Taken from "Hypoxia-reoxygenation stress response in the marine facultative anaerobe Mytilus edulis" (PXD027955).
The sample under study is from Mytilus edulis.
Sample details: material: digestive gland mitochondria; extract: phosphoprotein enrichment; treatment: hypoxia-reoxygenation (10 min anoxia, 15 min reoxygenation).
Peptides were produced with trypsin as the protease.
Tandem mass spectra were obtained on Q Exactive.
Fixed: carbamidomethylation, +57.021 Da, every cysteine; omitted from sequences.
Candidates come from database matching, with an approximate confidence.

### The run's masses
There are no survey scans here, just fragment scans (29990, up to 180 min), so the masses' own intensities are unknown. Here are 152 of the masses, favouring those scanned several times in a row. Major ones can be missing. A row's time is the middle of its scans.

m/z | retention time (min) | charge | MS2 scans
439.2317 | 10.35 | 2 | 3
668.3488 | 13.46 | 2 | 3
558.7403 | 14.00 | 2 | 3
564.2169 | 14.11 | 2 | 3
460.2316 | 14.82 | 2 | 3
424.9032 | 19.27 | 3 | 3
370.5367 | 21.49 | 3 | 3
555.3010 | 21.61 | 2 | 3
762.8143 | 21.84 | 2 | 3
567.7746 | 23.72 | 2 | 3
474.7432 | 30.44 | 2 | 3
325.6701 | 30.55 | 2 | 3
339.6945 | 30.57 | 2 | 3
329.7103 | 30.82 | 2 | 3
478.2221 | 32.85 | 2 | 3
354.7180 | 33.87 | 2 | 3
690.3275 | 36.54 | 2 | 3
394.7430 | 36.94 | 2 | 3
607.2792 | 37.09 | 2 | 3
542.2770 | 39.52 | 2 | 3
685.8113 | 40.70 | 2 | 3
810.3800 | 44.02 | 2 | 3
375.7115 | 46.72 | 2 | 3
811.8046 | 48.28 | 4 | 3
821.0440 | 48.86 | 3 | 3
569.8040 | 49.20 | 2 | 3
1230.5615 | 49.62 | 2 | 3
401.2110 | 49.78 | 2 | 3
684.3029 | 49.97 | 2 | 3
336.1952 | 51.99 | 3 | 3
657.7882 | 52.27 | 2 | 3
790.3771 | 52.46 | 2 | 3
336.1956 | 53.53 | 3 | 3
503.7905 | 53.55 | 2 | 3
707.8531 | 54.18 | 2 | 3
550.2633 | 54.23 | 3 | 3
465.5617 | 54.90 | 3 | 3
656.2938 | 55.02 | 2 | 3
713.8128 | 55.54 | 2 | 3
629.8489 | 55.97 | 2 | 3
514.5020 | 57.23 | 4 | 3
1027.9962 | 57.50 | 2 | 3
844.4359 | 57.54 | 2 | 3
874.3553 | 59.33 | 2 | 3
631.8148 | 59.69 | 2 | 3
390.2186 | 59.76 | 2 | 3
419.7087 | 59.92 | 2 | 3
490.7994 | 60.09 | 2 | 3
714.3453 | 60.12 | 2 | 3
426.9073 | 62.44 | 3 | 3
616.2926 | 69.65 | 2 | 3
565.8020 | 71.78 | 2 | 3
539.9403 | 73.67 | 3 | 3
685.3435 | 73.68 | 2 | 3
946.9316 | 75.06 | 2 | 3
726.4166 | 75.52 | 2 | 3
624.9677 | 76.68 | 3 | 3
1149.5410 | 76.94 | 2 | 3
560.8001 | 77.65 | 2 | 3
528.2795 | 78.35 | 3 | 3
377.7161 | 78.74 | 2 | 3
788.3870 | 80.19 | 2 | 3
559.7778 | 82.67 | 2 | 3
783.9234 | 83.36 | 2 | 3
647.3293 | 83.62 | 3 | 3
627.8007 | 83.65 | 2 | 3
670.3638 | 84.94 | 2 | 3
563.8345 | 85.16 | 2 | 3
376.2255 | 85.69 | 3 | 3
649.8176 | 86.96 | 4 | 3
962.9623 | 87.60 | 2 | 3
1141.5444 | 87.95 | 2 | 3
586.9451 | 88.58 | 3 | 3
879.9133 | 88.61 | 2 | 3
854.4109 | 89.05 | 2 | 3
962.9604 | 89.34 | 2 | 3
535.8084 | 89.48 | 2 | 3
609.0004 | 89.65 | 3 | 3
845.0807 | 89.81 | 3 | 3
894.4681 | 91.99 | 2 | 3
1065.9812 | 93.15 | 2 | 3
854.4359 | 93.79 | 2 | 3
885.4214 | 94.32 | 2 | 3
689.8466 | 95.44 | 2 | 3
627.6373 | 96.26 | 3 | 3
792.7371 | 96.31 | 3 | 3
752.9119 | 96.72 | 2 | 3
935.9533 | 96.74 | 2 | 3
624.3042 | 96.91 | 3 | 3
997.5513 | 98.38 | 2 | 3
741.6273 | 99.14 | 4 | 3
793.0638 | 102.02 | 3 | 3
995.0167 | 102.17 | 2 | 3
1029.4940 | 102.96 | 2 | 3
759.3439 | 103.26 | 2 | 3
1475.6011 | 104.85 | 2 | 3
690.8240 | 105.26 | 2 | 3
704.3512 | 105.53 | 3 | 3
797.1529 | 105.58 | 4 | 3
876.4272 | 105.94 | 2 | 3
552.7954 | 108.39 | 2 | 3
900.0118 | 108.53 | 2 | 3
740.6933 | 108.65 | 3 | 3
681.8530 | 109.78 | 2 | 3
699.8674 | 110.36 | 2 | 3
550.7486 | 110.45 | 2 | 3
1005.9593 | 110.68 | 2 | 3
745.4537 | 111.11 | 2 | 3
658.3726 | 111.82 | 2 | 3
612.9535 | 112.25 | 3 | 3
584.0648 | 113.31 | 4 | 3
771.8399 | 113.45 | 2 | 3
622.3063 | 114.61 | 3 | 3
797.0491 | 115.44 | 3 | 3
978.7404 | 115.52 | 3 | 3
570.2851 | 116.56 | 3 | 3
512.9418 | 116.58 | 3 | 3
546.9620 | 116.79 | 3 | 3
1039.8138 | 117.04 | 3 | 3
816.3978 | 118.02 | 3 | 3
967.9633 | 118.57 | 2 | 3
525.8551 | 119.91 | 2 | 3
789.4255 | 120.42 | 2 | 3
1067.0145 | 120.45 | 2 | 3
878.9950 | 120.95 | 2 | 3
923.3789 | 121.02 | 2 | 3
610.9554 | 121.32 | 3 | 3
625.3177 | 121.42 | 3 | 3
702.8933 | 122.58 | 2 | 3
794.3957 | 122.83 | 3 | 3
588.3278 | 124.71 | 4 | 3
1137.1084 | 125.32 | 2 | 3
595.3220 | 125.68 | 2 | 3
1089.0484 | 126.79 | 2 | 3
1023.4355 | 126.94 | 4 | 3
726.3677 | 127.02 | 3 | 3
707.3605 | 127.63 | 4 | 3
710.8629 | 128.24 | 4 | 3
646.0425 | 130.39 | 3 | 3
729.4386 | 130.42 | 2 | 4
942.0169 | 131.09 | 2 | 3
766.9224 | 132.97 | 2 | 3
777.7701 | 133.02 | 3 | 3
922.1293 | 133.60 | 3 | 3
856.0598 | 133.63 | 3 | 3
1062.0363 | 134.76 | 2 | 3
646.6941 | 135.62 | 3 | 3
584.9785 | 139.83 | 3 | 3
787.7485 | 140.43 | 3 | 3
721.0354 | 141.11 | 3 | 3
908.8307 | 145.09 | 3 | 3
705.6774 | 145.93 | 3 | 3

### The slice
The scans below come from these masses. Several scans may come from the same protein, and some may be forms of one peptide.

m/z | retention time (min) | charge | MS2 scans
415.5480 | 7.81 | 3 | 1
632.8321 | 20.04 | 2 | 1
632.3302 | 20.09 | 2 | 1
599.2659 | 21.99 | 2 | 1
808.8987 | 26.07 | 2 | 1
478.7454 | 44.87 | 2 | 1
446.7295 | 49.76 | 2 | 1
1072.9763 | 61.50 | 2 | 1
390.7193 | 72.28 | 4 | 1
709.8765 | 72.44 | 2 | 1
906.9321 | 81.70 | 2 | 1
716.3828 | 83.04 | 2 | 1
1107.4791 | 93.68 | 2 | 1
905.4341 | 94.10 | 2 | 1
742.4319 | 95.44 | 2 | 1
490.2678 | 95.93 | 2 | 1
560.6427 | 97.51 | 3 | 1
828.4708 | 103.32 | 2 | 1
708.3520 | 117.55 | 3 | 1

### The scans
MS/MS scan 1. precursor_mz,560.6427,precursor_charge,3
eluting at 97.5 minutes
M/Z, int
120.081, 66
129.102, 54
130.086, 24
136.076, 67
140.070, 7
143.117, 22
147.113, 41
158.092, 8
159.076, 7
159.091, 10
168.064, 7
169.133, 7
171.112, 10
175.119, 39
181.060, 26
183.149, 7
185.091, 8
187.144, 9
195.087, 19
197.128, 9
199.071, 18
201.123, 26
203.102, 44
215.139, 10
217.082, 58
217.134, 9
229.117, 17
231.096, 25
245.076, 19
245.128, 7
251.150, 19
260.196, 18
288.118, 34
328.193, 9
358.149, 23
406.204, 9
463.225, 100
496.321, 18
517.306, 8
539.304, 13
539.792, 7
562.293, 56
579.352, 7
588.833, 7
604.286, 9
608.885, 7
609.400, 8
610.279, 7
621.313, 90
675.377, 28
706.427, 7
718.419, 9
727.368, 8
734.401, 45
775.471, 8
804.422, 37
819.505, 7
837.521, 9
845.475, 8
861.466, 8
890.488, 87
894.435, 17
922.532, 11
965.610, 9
Interpreted peaks: y(1) 147.113; y(2) 260.196; y(4) 496.321; y(5) 609.400; y(7) 837.521; y(8) 965.610; y(12)^2+ 718.419; b(2) 245.076; b(6)^2+ 358.149; y(1)-H2O 129.102; y(1)-NH3 130.086; y(7)-H2O 819.505; a(2) 217.082; imm. Y 136.076
Proposed sequence: DEYGHLKDILHVLK
ID confidence: confident
Other contenders: none

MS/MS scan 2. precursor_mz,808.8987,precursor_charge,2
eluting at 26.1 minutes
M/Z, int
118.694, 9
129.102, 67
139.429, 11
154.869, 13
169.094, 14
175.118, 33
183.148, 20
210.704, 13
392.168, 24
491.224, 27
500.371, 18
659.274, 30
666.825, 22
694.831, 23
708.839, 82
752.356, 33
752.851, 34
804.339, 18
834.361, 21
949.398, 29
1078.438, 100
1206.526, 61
Interpreted peaks: y(1) 175.118; y(8) 834.361; y(9) 949.398; y(10) 1078.438; y(11) 1206.526; y(13)^2+ 708.839; y(14)^2+ 752.356; y(14)^2+ 13C 752.851
Proposed sequence: ISPIKEDNQASSGDR
ID confidence: confident
Other contenders: none

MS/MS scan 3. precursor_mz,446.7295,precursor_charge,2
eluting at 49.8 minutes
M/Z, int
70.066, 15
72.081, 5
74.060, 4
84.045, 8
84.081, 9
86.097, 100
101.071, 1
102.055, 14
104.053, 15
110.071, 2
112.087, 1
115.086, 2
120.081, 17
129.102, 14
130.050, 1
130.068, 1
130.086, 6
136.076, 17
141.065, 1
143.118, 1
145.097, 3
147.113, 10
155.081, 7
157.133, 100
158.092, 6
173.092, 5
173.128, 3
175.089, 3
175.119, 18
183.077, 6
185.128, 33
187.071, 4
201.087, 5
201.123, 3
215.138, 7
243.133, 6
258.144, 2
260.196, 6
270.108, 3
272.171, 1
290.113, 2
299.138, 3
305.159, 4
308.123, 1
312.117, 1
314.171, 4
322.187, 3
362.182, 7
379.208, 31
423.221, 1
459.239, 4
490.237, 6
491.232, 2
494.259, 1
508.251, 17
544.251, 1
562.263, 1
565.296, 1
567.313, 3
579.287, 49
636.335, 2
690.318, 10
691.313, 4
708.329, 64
Interpreted peaks: y(1) 175.119; y(2) 322.187; y(3) 379.208; y(4) 508.251; y(5) 579.287; y(6) 708.329; b(2) 185.128; b(3) 314.171; y(1)-NH3 158.092; y(2)-NH3 305.159; y(3)-NH3 362.182; y(4)-H2O 490.237; y(5)-NH3 562.263; y(6)-H2O 690.318; a(2) 157.133; internal-EA-CO 173.092; internal-EA-H2O 183.077; internal-EG 187.071; internal-EA 201.087; internal-LE-CO 215.138; internal-LE 243.133; imm. E-H2O 84.045; imm. L/I 86.097; imm. E 102.055; imm. R-NH3 112.087; imm. F 120.081
Proposed sequence: ALEAEGFR
ID confidence: confident
Other contenders: none

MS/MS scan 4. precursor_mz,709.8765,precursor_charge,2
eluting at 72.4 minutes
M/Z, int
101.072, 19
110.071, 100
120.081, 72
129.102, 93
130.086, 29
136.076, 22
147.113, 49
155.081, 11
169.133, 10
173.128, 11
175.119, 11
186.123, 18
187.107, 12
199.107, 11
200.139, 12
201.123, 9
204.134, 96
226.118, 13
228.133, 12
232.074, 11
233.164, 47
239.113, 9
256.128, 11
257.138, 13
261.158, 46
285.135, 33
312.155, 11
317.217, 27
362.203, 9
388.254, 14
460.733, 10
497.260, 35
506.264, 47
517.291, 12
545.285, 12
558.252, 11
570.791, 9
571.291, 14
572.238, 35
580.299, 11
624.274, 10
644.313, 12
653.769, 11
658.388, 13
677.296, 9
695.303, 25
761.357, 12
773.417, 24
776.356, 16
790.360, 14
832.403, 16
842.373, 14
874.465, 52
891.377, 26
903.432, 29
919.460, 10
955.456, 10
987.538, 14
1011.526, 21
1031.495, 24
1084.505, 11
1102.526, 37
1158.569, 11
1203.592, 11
Interpreted peaks: y(1) 147.113; y(2) 204.134; y(3) 317.217; y(4) 388.254; y(7) 658.388; y(8) 773.417; y(9) 874.465; y(10) 1011.526; y(10)^2+ 506.264; y(11) 1158.569; b(2) 261.158; b(4) 545.285; b(6) 761.357; b(7) 832.403; b(8) 903.432; b(9) 1031.495; b(10) 1102.526; y(1)-H2O 129.102; y(1)-NH3 130.086; y(2)-H2O 186.123; y(2)-NH3 187.107; y(10)-H2O^2+ 497.260; y(11)-H2O^2+ 570.791; y(11)-NH3^2+ 571.291; b(10)-H2O 1084.505; a(2) 233.164; a(4) 517.291; internal-HT 239.113; internal-FH-CO 257.138; internal-FH 285.135; imm. Q 101.072; imm. H 110.071; imm. F 120.081
Proposed sequence: IFFHTDAAQAIGK
ID confidence: confident
Other contenders: none

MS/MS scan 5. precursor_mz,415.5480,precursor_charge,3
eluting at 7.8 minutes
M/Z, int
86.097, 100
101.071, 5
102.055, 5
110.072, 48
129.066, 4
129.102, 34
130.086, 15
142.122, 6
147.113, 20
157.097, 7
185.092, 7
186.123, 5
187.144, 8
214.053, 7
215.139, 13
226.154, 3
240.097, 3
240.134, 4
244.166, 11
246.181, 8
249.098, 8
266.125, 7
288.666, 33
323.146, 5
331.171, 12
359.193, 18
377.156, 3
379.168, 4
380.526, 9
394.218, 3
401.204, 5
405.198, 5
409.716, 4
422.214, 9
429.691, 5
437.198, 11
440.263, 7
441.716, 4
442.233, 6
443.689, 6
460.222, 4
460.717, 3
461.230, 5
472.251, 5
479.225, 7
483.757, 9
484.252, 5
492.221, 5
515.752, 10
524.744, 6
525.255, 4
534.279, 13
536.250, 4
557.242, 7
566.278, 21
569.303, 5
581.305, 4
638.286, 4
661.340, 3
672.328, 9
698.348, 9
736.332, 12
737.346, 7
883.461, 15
Interpreted peaks: y(1) 147.113; y(2) 246.181; y(4) 440.263; y(5) 569.303; y(6) 698.348; y(8) 883.461; y(8)^2+ 442.233; y(9)^2+ 515.752; y(10)^2+ 566.278; b(2) 215.139; y(1)-H2O 129.102; y(1)-NH3 130.086; y(9)-CH4SO^2+ 483.757; y(10)-CH4SO^2+ 534.279; a(2) 187.144; precursor-CH4SO^3+ 394.218; internal-GK 186.123; imm. L/I 86.097; imm. E 102.055; imm. H 110.072
Proposed sequence: ITM[Oxidation]GKEEGHVK
ID confidence: confident
Other contenders: none

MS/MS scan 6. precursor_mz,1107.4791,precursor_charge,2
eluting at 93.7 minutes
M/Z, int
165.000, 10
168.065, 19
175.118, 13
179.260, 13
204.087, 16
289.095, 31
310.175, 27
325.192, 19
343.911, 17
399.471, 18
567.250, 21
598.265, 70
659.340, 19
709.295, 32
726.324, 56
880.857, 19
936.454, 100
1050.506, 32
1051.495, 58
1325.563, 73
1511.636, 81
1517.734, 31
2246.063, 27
Interpreted peaks: y(2) 310.175; y(4) 598.265; y(5) 726.324; y(7) 936.454; y(8) 1050.506; y(10) 1325.563; y(11) 1511.636; y(5)-NH3 709.295; internal-CQ 289.095
Proposed sequence: VSLNCQWCDNPLQCQYK isolated at M+1
ID confidence: possible
Other contenders: VSLN[Deamidated]CQWCDNPLQCQYK (unlikely)

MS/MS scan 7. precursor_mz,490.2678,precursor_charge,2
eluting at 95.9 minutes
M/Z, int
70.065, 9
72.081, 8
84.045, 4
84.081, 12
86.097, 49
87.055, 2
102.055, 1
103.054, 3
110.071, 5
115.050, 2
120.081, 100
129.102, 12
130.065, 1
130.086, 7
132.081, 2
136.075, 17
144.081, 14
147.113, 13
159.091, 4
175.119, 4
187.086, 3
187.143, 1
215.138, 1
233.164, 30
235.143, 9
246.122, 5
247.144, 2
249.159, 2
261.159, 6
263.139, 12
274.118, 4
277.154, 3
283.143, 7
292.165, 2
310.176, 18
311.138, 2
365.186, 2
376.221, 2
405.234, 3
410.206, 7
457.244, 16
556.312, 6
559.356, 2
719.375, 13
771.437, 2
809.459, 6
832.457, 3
Interpreted peaks: y(1) 147.113; y(2) 310.176; y(3) 457.244; y(4) 556.312; y(5) 719.375; y(6) 832.457; b(2) 261.159; y(1)-H2O 129.102; y(1)-NH3 130.086; y(2)-H2O 292.165; a(2) 233.164; internal-YV-CO 235.143; internal-VF 247.144; internal-LY-CO 249.159; internal-YV 263.139; internal-LY 277.154; internal-FY-CO 283.143; internal-FY 311.138; internal-LYV 376.221; internal-YVF 410.206; imm. V 72.081; imm. K-NH3 84.081; imm. L/I 86.097; imm. F 120.081; imm. Y 136.075
Proposed sequence: FLYVFYK
ID confidence: confident
Other contenders: none

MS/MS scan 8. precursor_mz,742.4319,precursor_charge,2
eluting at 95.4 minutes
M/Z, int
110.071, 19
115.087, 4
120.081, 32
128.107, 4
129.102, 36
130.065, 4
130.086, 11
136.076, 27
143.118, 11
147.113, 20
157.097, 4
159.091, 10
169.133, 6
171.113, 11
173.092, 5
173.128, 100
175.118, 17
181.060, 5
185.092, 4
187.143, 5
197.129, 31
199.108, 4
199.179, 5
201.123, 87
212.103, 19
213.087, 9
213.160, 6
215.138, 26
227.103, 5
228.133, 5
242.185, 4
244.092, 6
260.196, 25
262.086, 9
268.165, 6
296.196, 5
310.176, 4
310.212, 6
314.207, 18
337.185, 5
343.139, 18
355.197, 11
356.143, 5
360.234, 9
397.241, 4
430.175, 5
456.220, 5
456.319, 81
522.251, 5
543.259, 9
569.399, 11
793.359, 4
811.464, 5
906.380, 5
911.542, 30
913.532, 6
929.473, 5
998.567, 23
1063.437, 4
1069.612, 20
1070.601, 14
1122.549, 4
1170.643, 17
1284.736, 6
Interpreted peaks: y(1) 147.113; y(2) 260.196; y(4) 456.319; y(5) 569.399; y(8) 911.542; y(9) 998.567; y(10) 1069.612; y(11) 1170.643; b(2) 201.123; b(3) 314.207; y(1)-H2O 129.102; y(1)-NH3 130.086; y(2)-H2O 242.185; b(3)-H2O 296.196; b(4)-H2O 397.241; a(2) 173.128; internal-SP-CO 157.097; internal-PV-CO 169.133; internal-TA 173.092; internal-SP 185.092; internal-LT-CO 187.143; internal-PV 197.129; internal-PN 212.103; internal-VL 213.160; internal-LT 215.138; internal-LPV 310.212; internal-SPNM 430.175
Proposed sequence: TVLTASPNMLPVIK
ID confidence: confident
Other contenders: none

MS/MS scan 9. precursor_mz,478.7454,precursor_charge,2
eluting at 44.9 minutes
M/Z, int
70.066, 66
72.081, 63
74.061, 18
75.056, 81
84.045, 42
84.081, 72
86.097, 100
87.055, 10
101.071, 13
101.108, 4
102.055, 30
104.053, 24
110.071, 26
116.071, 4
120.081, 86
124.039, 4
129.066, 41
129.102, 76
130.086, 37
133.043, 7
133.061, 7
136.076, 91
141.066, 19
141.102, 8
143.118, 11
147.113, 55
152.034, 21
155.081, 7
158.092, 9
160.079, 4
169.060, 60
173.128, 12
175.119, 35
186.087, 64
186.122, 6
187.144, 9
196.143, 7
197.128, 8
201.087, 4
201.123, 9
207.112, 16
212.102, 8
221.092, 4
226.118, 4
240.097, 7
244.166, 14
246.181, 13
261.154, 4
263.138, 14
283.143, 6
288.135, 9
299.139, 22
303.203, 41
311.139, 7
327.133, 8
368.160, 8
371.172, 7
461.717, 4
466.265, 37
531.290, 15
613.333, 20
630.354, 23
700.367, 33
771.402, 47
Interpreted peaks: y(1) 147.113; y(2) 246.181; y(3) 303.203; y(4) 466.265; y(5) 613.333; y(6) 700.367; y(7) 771.402; b(2) 186.087; y(1)-H2O 129.102; y(1)-NH3 130.086; b(2)-NH3 169.060; b(3)-NH3 240.097; b(4)-NH3 327.133; a(2) 158.092; internal-YG 221.092; internal-FY-CO 283.143; internal-FY 311.139; internal-FYG 368.160; imm. V 72.081; imm. Q-NH3 84.045; imm. K-NH3 84.081; imm. Q 101.071; imm. K 101.108; imm. F 120.081; imm. Y 136.076
Proposed sequence: GQASFYGVK
ID confidence: confident
Other contenders: none

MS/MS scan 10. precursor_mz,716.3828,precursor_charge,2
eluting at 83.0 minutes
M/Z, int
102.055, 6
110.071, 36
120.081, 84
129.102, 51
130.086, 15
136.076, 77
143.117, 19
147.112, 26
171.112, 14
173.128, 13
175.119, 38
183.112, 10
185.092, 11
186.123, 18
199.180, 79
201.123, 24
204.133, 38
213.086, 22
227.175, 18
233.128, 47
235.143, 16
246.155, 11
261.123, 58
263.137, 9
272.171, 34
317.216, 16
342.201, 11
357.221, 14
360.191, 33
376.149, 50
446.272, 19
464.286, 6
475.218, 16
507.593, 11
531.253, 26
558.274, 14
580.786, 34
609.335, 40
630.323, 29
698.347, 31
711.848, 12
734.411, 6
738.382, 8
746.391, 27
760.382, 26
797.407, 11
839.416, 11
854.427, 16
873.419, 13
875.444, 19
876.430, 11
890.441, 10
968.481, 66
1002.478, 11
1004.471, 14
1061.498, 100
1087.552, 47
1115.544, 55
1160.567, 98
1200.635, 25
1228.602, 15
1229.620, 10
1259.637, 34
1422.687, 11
Interpreted peaks: y(1) 147.112; y(2) 204.133; y(3) 317.216; y(4) 464.286; y(7) 734.411; b(2) 201.123; b(3) 357.221; b(6) 698.347; b(7) 797.407; b(8) 854.427; b(9) 968.481; b(10) 1115.544; b(10)^2+ 558.274; y(1)-H2O 129.102; y(1)-NH3 130.086; y(2)-H2O 186.123; y(4)-H2O 446.272; b(2)-H2O 183.112; a(2) 173.128; a(10) 1087.552; imm. E 102.055; imm. F 120.081
Proposed sequence: SLRPEDVGNFIGK
ID confidence: confident
Other contenders: none

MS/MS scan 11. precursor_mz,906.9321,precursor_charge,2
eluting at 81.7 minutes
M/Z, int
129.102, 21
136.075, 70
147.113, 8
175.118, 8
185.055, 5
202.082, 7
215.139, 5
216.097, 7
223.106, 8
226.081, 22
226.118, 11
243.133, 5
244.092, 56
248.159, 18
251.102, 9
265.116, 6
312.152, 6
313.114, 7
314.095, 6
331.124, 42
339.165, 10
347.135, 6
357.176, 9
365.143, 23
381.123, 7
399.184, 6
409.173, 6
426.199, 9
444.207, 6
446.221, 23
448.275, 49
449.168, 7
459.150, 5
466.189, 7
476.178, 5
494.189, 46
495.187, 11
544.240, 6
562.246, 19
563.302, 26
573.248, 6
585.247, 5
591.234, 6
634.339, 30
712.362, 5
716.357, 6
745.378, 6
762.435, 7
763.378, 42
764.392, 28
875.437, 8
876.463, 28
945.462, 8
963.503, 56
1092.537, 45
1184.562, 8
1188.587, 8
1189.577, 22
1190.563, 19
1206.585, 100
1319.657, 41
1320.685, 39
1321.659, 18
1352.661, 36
Interpreted peaks: y(1) 147.113; y(2) 248.159; y(4) 448.275; y(5) 563.302; y(6) 634.339; y(7) 763.378; y(8) 876.463; y(9) 963.503; y(10) 1092.537; y(11) 1206.585; y(12) 1319.657; b(2) 251.102; b(3) 365.143; b(4) 494.189; y(1)-H2O 129.102; y(7)-H2O 745.378; b(3)-H2O 347.135; b(4)-H2O 476.178; a(2) 223.106; a(4) 466.189; internal-SN 202.082; internal-LT 215.139; internal-NE-CO 216.097; internal-NE-H2O 226.081; internal-EI 243.133; internal-NE 244.092; internal-SNE-H2O 313.114; internal-SNE 331.124; internal-NEI-H2O 339.165; internal-NEI 357.176; internal-SNEI 444.207; imm. Y 136.075
Proposed sequence: YSNEINESLEADSLTK
ID confidence: confident
Other contenders: none

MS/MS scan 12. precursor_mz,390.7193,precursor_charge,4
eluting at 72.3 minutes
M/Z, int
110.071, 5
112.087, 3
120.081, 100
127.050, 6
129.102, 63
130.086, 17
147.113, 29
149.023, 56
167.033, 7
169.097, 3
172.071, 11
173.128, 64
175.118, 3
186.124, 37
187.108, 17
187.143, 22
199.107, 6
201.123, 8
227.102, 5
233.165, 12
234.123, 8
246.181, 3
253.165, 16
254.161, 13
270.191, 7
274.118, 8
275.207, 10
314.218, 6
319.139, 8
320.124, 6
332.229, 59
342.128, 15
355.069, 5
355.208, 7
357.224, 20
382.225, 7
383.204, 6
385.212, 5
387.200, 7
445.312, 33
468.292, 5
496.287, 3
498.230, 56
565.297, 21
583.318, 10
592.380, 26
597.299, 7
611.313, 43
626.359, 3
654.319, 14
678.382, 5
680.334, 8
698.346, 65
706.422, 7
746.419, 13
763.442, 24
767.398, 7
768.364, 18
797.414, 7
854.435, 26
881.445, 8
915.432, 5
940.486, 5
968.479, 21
Against scan 10, the neutral mass is about 128.10 Da heavier. The peaks in common include that scan's b(2), b(3), b(6), b(7), b(8), b(9) and y(1). Shifted by that mass: scan 10's y(2) to 332.229 (y(3) here), y(3) to 445.312 (y(4) here), y(4) to 592.380 (y(5) here).
Interpreted peaks: y(1) 147.113; y(2) 275.207; y(3) 332.229; y(4) 445.312; y(5) 592.380; y(6) 706.422; y(7) 763.442; y(7)^2+ 382.225; b(2) 201.123; b(3) 357.224; b(5) 583.318; b(6) 698.346; b(7) 797.414; b(8) 854.435; b(9) 968.479; y(1)-H2O 129.102; y(1)-NH3 130.086; y(3)-H2O 314.218; y(7)-NH3 746.419; b(6)-H2O 680.334; a(2) 173.128; a(9) 940.486; internal-GN 172.071; internal-GK 186.124; internal-PE-CO 199.107; internal-PE 227.102; internal-RP 254.161; internal-LR 270.191; internal-GNF 319.139; internal-PED 342.128; internal-RPE 383.204; internal-LRPE 496.287; internal-RPED 498.230; imm. R-NH3 112.087; imm. F 120.081
Proposed sequence: SLRPEDVGNFIGKK
ID confidence: confident
Other contenders: none

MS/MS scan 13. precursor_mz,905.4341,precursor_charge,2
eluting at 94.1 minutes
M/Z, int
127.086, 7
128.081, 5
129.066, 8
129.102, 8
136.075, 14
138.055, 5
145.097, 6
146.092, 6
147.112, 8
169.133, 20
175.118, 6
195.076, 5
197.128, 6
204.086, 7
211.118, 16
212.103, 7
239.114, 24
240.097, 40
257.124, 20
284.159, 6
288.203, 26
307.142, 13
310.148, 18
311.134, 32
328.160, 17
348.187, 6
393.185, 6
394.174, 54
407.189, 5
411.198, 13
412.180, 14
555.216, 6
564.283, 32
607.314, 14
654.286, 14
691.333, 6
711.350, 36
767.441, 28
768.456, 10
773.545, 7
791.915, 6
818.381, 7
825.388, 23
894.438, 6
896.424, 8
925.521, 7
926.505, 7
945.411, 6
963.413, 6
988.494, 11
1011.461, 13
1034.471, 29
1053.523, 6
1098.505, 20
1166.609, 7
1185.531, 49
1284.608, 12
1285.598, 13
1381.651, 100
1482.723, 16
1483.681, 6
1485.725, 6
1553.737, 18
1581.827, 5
Interpreted peaks: y(1) 147.112; y(2) 307.142; y(3) 394.174; y(5) 564.283; y(6) 711.350; y(7) 825.388; y(8) 1011.461; y(9) 1098.505; y(10) 1185.531; y(11) 1284.608; y(12) 1381.651; y(12)^2+ 691.333; y(13) 1482.723; y(14) 1553.737; b(2) 257.124; b(3) 328.160; y(1)-H2O 129.102; b(2)-H2O 239.114; b(2)-NH3 240.097; b(3)-H2O 310.148; b(3)-NH3 311.134; b(4)-H2O 411.198; b(4)-NH3 412.180; b(6)-H2O 607.314; b(12)-H2O 1285.598; b(14)-H2O 1485.725; precursor-H2O^2+ 896.424; internal-PV-CO 169.133; internal-PV 197.128; internal-PVS 284.159
Proposed sequence: QQATPVSSWNFGISCK
ID confidence: confident
Other contenders: none

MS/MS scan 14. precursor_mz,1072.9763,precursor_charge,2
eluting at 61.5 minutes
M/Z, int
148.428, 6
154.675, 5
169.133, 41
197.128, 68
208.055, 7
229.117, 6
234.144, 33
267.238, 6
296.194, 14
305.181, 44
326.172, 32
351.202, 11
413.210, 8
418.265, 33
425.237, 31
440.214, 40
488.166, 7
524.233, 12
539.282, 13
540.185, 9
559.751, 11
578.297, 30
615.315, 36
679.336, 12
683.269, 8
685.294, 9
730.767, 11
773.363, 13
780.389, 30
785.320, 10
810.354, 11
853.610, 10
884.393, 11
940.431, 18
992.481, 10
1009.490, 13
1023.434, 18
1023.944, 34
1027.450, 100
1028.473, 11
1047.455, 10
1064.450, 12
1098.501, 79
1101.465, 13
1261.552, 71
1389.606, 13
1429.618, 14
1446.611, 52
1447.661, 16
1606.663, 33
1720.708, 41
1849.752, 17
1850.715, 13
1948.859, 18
Interpreted peaks: y(2) 234.144; y(3) 305.181; y(4) 418.265; y(5) 578.297; y(6) 679.336; y(7) 780.389; y(8) 940.431; y(9) 1027.450; y(10) 1098.501; y(11) 1261.552; y(12) 1389.606; y(14) 1606.663; y(15) 1720.708; y(16) 1849.752; y(18)^2+ 1023.434; b(2) 197.128; b(3) 296.194; b(4) 425.237; b(5) 539.282; b(8) 884.393; b(9) 1047.455; y(13)-NH3 1429.618; b(10)-NH3 1101.465; a(2) 169.133; precursor-NH3^2+ 1064.450; internal-VE 229.117; internal-PVE 326.172; internal-PVEN 440.214; y(18)^2+ 13C 1023.944
Proposed sequence: VPVENCGQYASCTTCLASK
ID confidence: confident
Other contenders: none

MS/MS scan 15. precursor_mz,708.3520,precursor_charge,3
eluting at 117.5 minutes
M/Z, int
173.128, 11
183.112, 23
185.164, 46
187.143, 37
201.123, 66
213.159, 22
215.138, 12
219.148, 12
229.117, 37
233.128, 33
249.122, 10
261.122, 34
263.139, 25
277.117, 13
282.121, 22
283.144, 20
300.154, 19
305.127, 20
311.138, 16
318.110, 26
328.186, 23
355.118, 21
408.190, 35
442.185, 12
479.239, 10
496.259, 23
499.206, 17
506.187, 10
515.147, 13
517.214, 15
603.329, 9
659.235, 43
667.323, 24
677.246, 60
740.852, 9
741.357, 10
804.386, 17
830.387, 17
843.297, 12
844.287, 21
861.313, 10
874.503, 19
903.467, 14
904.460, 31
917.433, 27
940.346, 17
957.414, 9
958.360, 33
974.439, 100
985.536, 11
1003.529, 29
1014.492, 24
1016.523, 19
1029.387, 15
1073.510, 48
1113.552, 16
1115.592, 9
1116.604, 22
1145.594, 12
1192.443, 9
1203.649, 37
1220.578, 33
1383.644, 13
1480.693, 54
Interpreted peaks: y(4) 496.259; y(6) 667.323; y(7) 830.387; y(8) 917.433; y(9) 974.439; y(10) 1073.510; y(11) 1220.578; y(12) 1383.644; y(13) 1480.693; y(13)^2+ 740.852; b(2) 213.159; b(3) 328.186; b(8) 903.467; y(4)-NH3 479.239; y(9)-NH3 957.414; a(2) 185.164; internal-LDA 300.154; internal-DAM 318.110; internal-PYF 408.190; y(13)^2+ 13C 741.357
Proposed sequence: VLDAMLPYFVGSYGNPHSR
ID confidence: confident
Other contenders: none

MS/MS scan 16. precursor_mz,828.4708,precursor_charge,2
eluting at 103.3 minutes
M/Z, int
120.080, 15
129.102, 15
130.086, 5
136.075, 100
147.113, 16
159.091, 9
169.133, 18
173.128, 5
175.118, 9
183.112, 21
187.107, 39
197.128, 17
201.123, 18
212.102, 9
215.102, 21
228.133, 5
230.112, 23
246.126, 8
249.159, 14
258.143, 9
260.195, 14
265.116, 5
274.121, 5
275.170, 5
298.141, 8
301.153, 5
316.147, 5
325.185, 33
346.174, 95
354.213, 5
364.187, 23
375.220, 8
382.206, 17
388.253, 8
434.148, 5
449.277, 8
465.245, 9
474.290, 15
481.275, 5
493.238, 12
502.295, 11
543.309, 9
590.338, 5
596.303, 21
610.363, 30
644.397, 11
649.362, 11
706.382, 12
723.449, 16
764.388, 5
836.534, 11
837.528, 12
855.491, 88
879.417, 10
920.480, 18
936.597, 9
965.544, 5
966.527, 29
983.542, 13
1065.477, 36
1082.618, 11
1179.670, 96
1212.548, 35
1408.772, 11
Interpreted peaks: y(1) 147.113; y(2) 260.195; y(3) 375.220; y(4) 474.290; y(6) 644.397; y(8) 855.491; y(9) 983.542; y(10) 1082.618; y(11) 1179.670; y(11)^2+ 590.338; b(2) 201.123; b(3) 364.187; y(1)-H2O 129.102; y(1)-NH3 130.086; y(9)-H2O 965.544; y(9)-NH3 966.527; b(2)-H2O 183.112; b(3)-H2O 346.174; a(2) 173.128; internal-PV-CO 169.133; internal-VD-CO 187.107; internal-PV 197.128; internal-PN 212.102; internal-VD 215.102; internal-VQ 228.133; internal-TY 265.116; internal-PVQ 325.185; internal-PNGI 382.206; internal-PNGIV 481.275; internal-PNGIVD 596.303; imm. Y 136.075
Proposed sequence: VTYLPVQPNGIVDLK
ID confidence: confident
Other contenders: none

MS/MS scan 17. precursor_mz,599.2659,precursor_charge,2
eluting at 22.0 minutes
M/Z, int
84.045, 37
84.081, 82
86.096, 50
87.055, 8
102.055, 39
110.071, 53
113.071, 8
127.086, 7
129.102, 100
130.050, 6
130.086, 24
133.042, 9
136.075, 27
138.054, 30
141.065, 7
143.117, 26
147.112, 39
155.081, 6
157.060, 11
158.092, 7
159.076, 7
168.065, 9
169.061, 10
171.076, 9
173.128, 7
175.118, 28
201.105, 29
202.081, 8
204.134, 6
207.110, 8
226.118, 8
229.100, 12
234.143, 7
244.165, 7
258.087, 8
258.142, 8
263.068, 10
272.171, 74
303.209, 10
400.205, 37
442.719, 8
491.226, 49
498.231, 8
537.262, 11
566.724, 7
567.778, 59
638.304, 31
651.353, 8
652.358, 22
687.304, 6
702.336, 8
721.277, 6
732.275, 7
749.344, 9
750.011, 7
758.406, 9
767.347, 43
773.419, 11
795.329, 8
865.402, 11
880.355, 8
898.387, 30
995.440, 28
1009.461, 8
Interpreted peaks: y(1) 175.118; y(5) 537.262; y(6) 638.304; y(7) 767.347; y(8) 898.387; y(9) 995.440; y(9)^2+ 498.231; b(2) 202.081; y(1)-NH3 158.092; y(7)-H2O 749.344; imm. E-H2O 84.045; imm. N 87.055; imm. E 102.055
Proposed sequence: SNPMETSTSSR isolated at M+1
ID confidence: confident
Other contenders: none

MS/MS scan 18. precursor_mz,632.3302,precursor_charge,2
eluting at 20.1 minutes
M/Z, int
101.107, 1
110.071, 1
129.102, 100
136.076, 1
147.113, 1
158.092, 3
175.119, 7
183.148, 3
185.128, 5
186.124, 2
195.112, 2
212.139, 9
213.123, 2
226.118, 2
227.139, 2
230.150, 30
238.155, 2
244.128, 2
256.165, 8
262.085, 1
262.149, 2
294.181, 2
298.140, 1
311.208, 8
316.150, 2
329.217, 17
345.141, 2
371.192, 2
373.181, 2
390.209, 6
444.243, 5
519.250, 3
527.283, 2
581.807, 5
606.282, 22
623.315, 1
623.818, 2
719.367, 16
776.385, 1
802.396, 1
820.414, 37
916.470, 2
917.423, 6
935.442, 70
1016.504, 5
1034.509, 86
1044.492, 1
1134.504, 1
Interpreted peaks: y(1) 175.119; y(2) 262.149; y(3) 390.209; y(4) 519.250; y(5) 606.282; y(6) 719.367; y(7) 820.414; y(8) 935.442; y(9) 1034.509; y(10)^2+ 581.807; b(2) 230.150; b(3) 329.217; b(4) 444.243; y(1)-NH3 158.092; y(3)-NH3 373.181; y(8)-H2O 917.423; y(9)-H2O 1016.504; b(2)-H2O 212.139; b(2)-NH3 213.123; b(3)-H2O 311.208; b(5)-H2O 527.283; precursor-NH3^2+ 623.818; internal-VDT-H2O 298.140; internal-VDT 316.150; internal-SEQ 345.141; imm. K 101.107
Proposed sequence: TKVDTISEQSR
ID confidence: confident
Other contenders: none

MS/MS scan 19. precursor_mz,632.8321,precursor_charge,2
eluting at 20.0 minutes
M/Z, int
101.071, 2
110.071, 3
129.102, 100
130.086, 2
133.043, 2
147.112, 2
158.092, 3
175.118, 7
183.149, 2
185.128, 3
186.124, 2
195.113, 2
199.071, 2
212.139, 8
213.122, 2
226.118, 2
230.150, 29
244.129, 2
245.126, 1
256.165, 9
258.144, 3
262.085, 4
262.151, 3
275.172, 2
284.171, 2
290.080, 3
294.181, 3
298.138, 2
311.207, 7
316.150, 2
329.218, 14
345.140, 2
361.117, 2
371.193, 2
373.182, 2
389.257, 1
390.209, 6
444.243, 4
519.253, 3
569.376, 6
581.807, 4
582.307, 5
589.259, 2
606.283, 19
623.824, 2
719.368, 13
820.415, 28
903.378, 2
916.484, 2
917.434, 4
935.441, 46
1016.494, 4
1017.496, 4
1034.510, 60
Interpreted peaks: y(1) 175.118; y(2) 262.151; y(3) 390.209; y(4) 519.253; y(5) 606.283; y(6) 719.368; y(7) 820.415; y(8) 935.441; y(9) 1034.510; y(10)^2+ 581.807; b(2) 230.150; b(3) 329.218; b(4) 444.243; y(1)-NH3 158.092; y(2)-NH3 245.126; y(3)-NH3 373.182; y(5)-NH3 589.259; y(8)-H2O 917.434; y(9)-H2O 1016.494; b(2)-H2O 212.139; b(2)-NH3 213.122; b(3)-H2O 311.207; internal-VDT-H2O 298.138; internal-VDT 316.150; internal-SEQ 345.140; imm. Q 101.071; y(10)^2+ 13C 582.307; y(9)-H2O 13C 1017.496
Proposed sequence: TKVDTISEQSR isolated at M+1
ID confidence: confident
Other contenders: none

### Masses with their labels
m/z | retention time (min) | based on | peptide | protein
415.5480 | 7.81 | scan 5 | ITM[Oxidation]GKEEGHVK | K Homology domain-containing protein (A0A8S3Q657)
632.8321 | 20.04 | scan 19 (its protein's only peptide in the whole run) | TKVDTISEQSR isolated at M+1 | Uncharacterized protein (A0A8S3UL63) (rests on one peptide)
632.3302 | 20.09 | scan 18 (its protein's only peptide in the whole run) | TKVDTISEQSR | Uncharacterized protein (A0A8S3UL63) (rests on one peptide)
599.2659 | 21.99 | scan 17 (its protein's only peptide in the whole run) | SNPMETSTSSR isolated at M+1 | BTB domain-containing protein (A0A8S3VSS4) (rests on one peptide)
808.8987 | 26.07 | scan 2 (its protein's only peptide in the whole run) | ISPIKEDNQASSGDR | WDR11 (A0A8S3RFZ8) (rests on one peptide)
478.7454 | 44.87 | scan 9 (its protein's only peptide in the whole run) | GQASFYGVK | BTB domain-containing protein (A0A8S3VSS4) (rests on one peptide)
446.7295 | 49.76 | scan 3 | ALEAEGFR | cysteine desulfurase (A0A8S3T4Y5)
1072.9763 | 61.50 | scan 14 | VPVENCGQYASCTTCLASK | PLXNA (A0A8S3TIR9)
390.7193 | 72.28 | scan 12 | SLRPEDVGNFIGKK | K Homology domain-containing protein (A0A8S3Q657)
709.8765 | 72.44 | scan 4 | IFFHTDAAQAIGK | cysteine desulfurase (A0A8S3T4Y5)
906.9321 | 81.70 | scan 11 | YSNEINESLEADSLTK | a variant or close relative of PLXNA (A0A8S3TIR9)
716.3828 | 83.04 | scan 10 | SLRPEDVGNFIGK | K Homology domain-containing protein (A0A8S3Q657)
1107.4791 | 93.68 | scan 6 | VSLNCQWCDNPLQCQYK isolated at M+1 (uncertain) | a variant or close relative of PLXNA (A0A8S3TIR9)
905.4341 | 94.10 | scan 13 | QQATPVSSWNFGISCK | PLXNA (A0A8S3TIR9)
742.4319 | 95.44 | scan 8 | TVLTASPNMLPVIK | PLXNA (A0A8S3TIR9)
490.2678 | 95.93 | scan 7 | FLYVFYK | K Homology domain-containing protein (A0A8S3Q657)
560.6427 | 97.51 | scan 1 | DEYGHLKDILHVLK | K Homology domain-containing protein (A0A8S3Q657)
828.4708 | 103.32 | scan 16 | VTYLPVQPNGIVDLK | cysteine desulfurase (A0A8S3T4Y5)
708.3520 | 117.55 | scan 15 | VLDAMLPYFVGSYGNPHSR | cysteine desulfurase (A0A8S3T4Y5)

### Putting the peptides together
- Scans 1, 5, 7, 10 and 12: 5 peptides of K Homology domain-containing protein (MEDL_6202, A0A8S3Q657). These scans cover residues 105-118, 133-139, 185-198 and 214-224 of its 310 residues.
- Scans 3, 4, 15 and 16: 4 peptides of cysteine desulfurase (MEDL_41806, A0A8S3T4Y5). These scans cover residues 75-93, 167-189 and 229-241 of its 439 residues.
- Scans 6, 8, 11, 13 and 14: 5 peptides of PLXNA (MEDL_46096, A0A8S3TIR9) or of its close relatives.
- Scans 9 and 17: 2 peptides of BTB domain-containing protein (MEDL_69109, A0A8S3VSS4). These scans cover residues 344-354 and 502-510 of its 549 residues.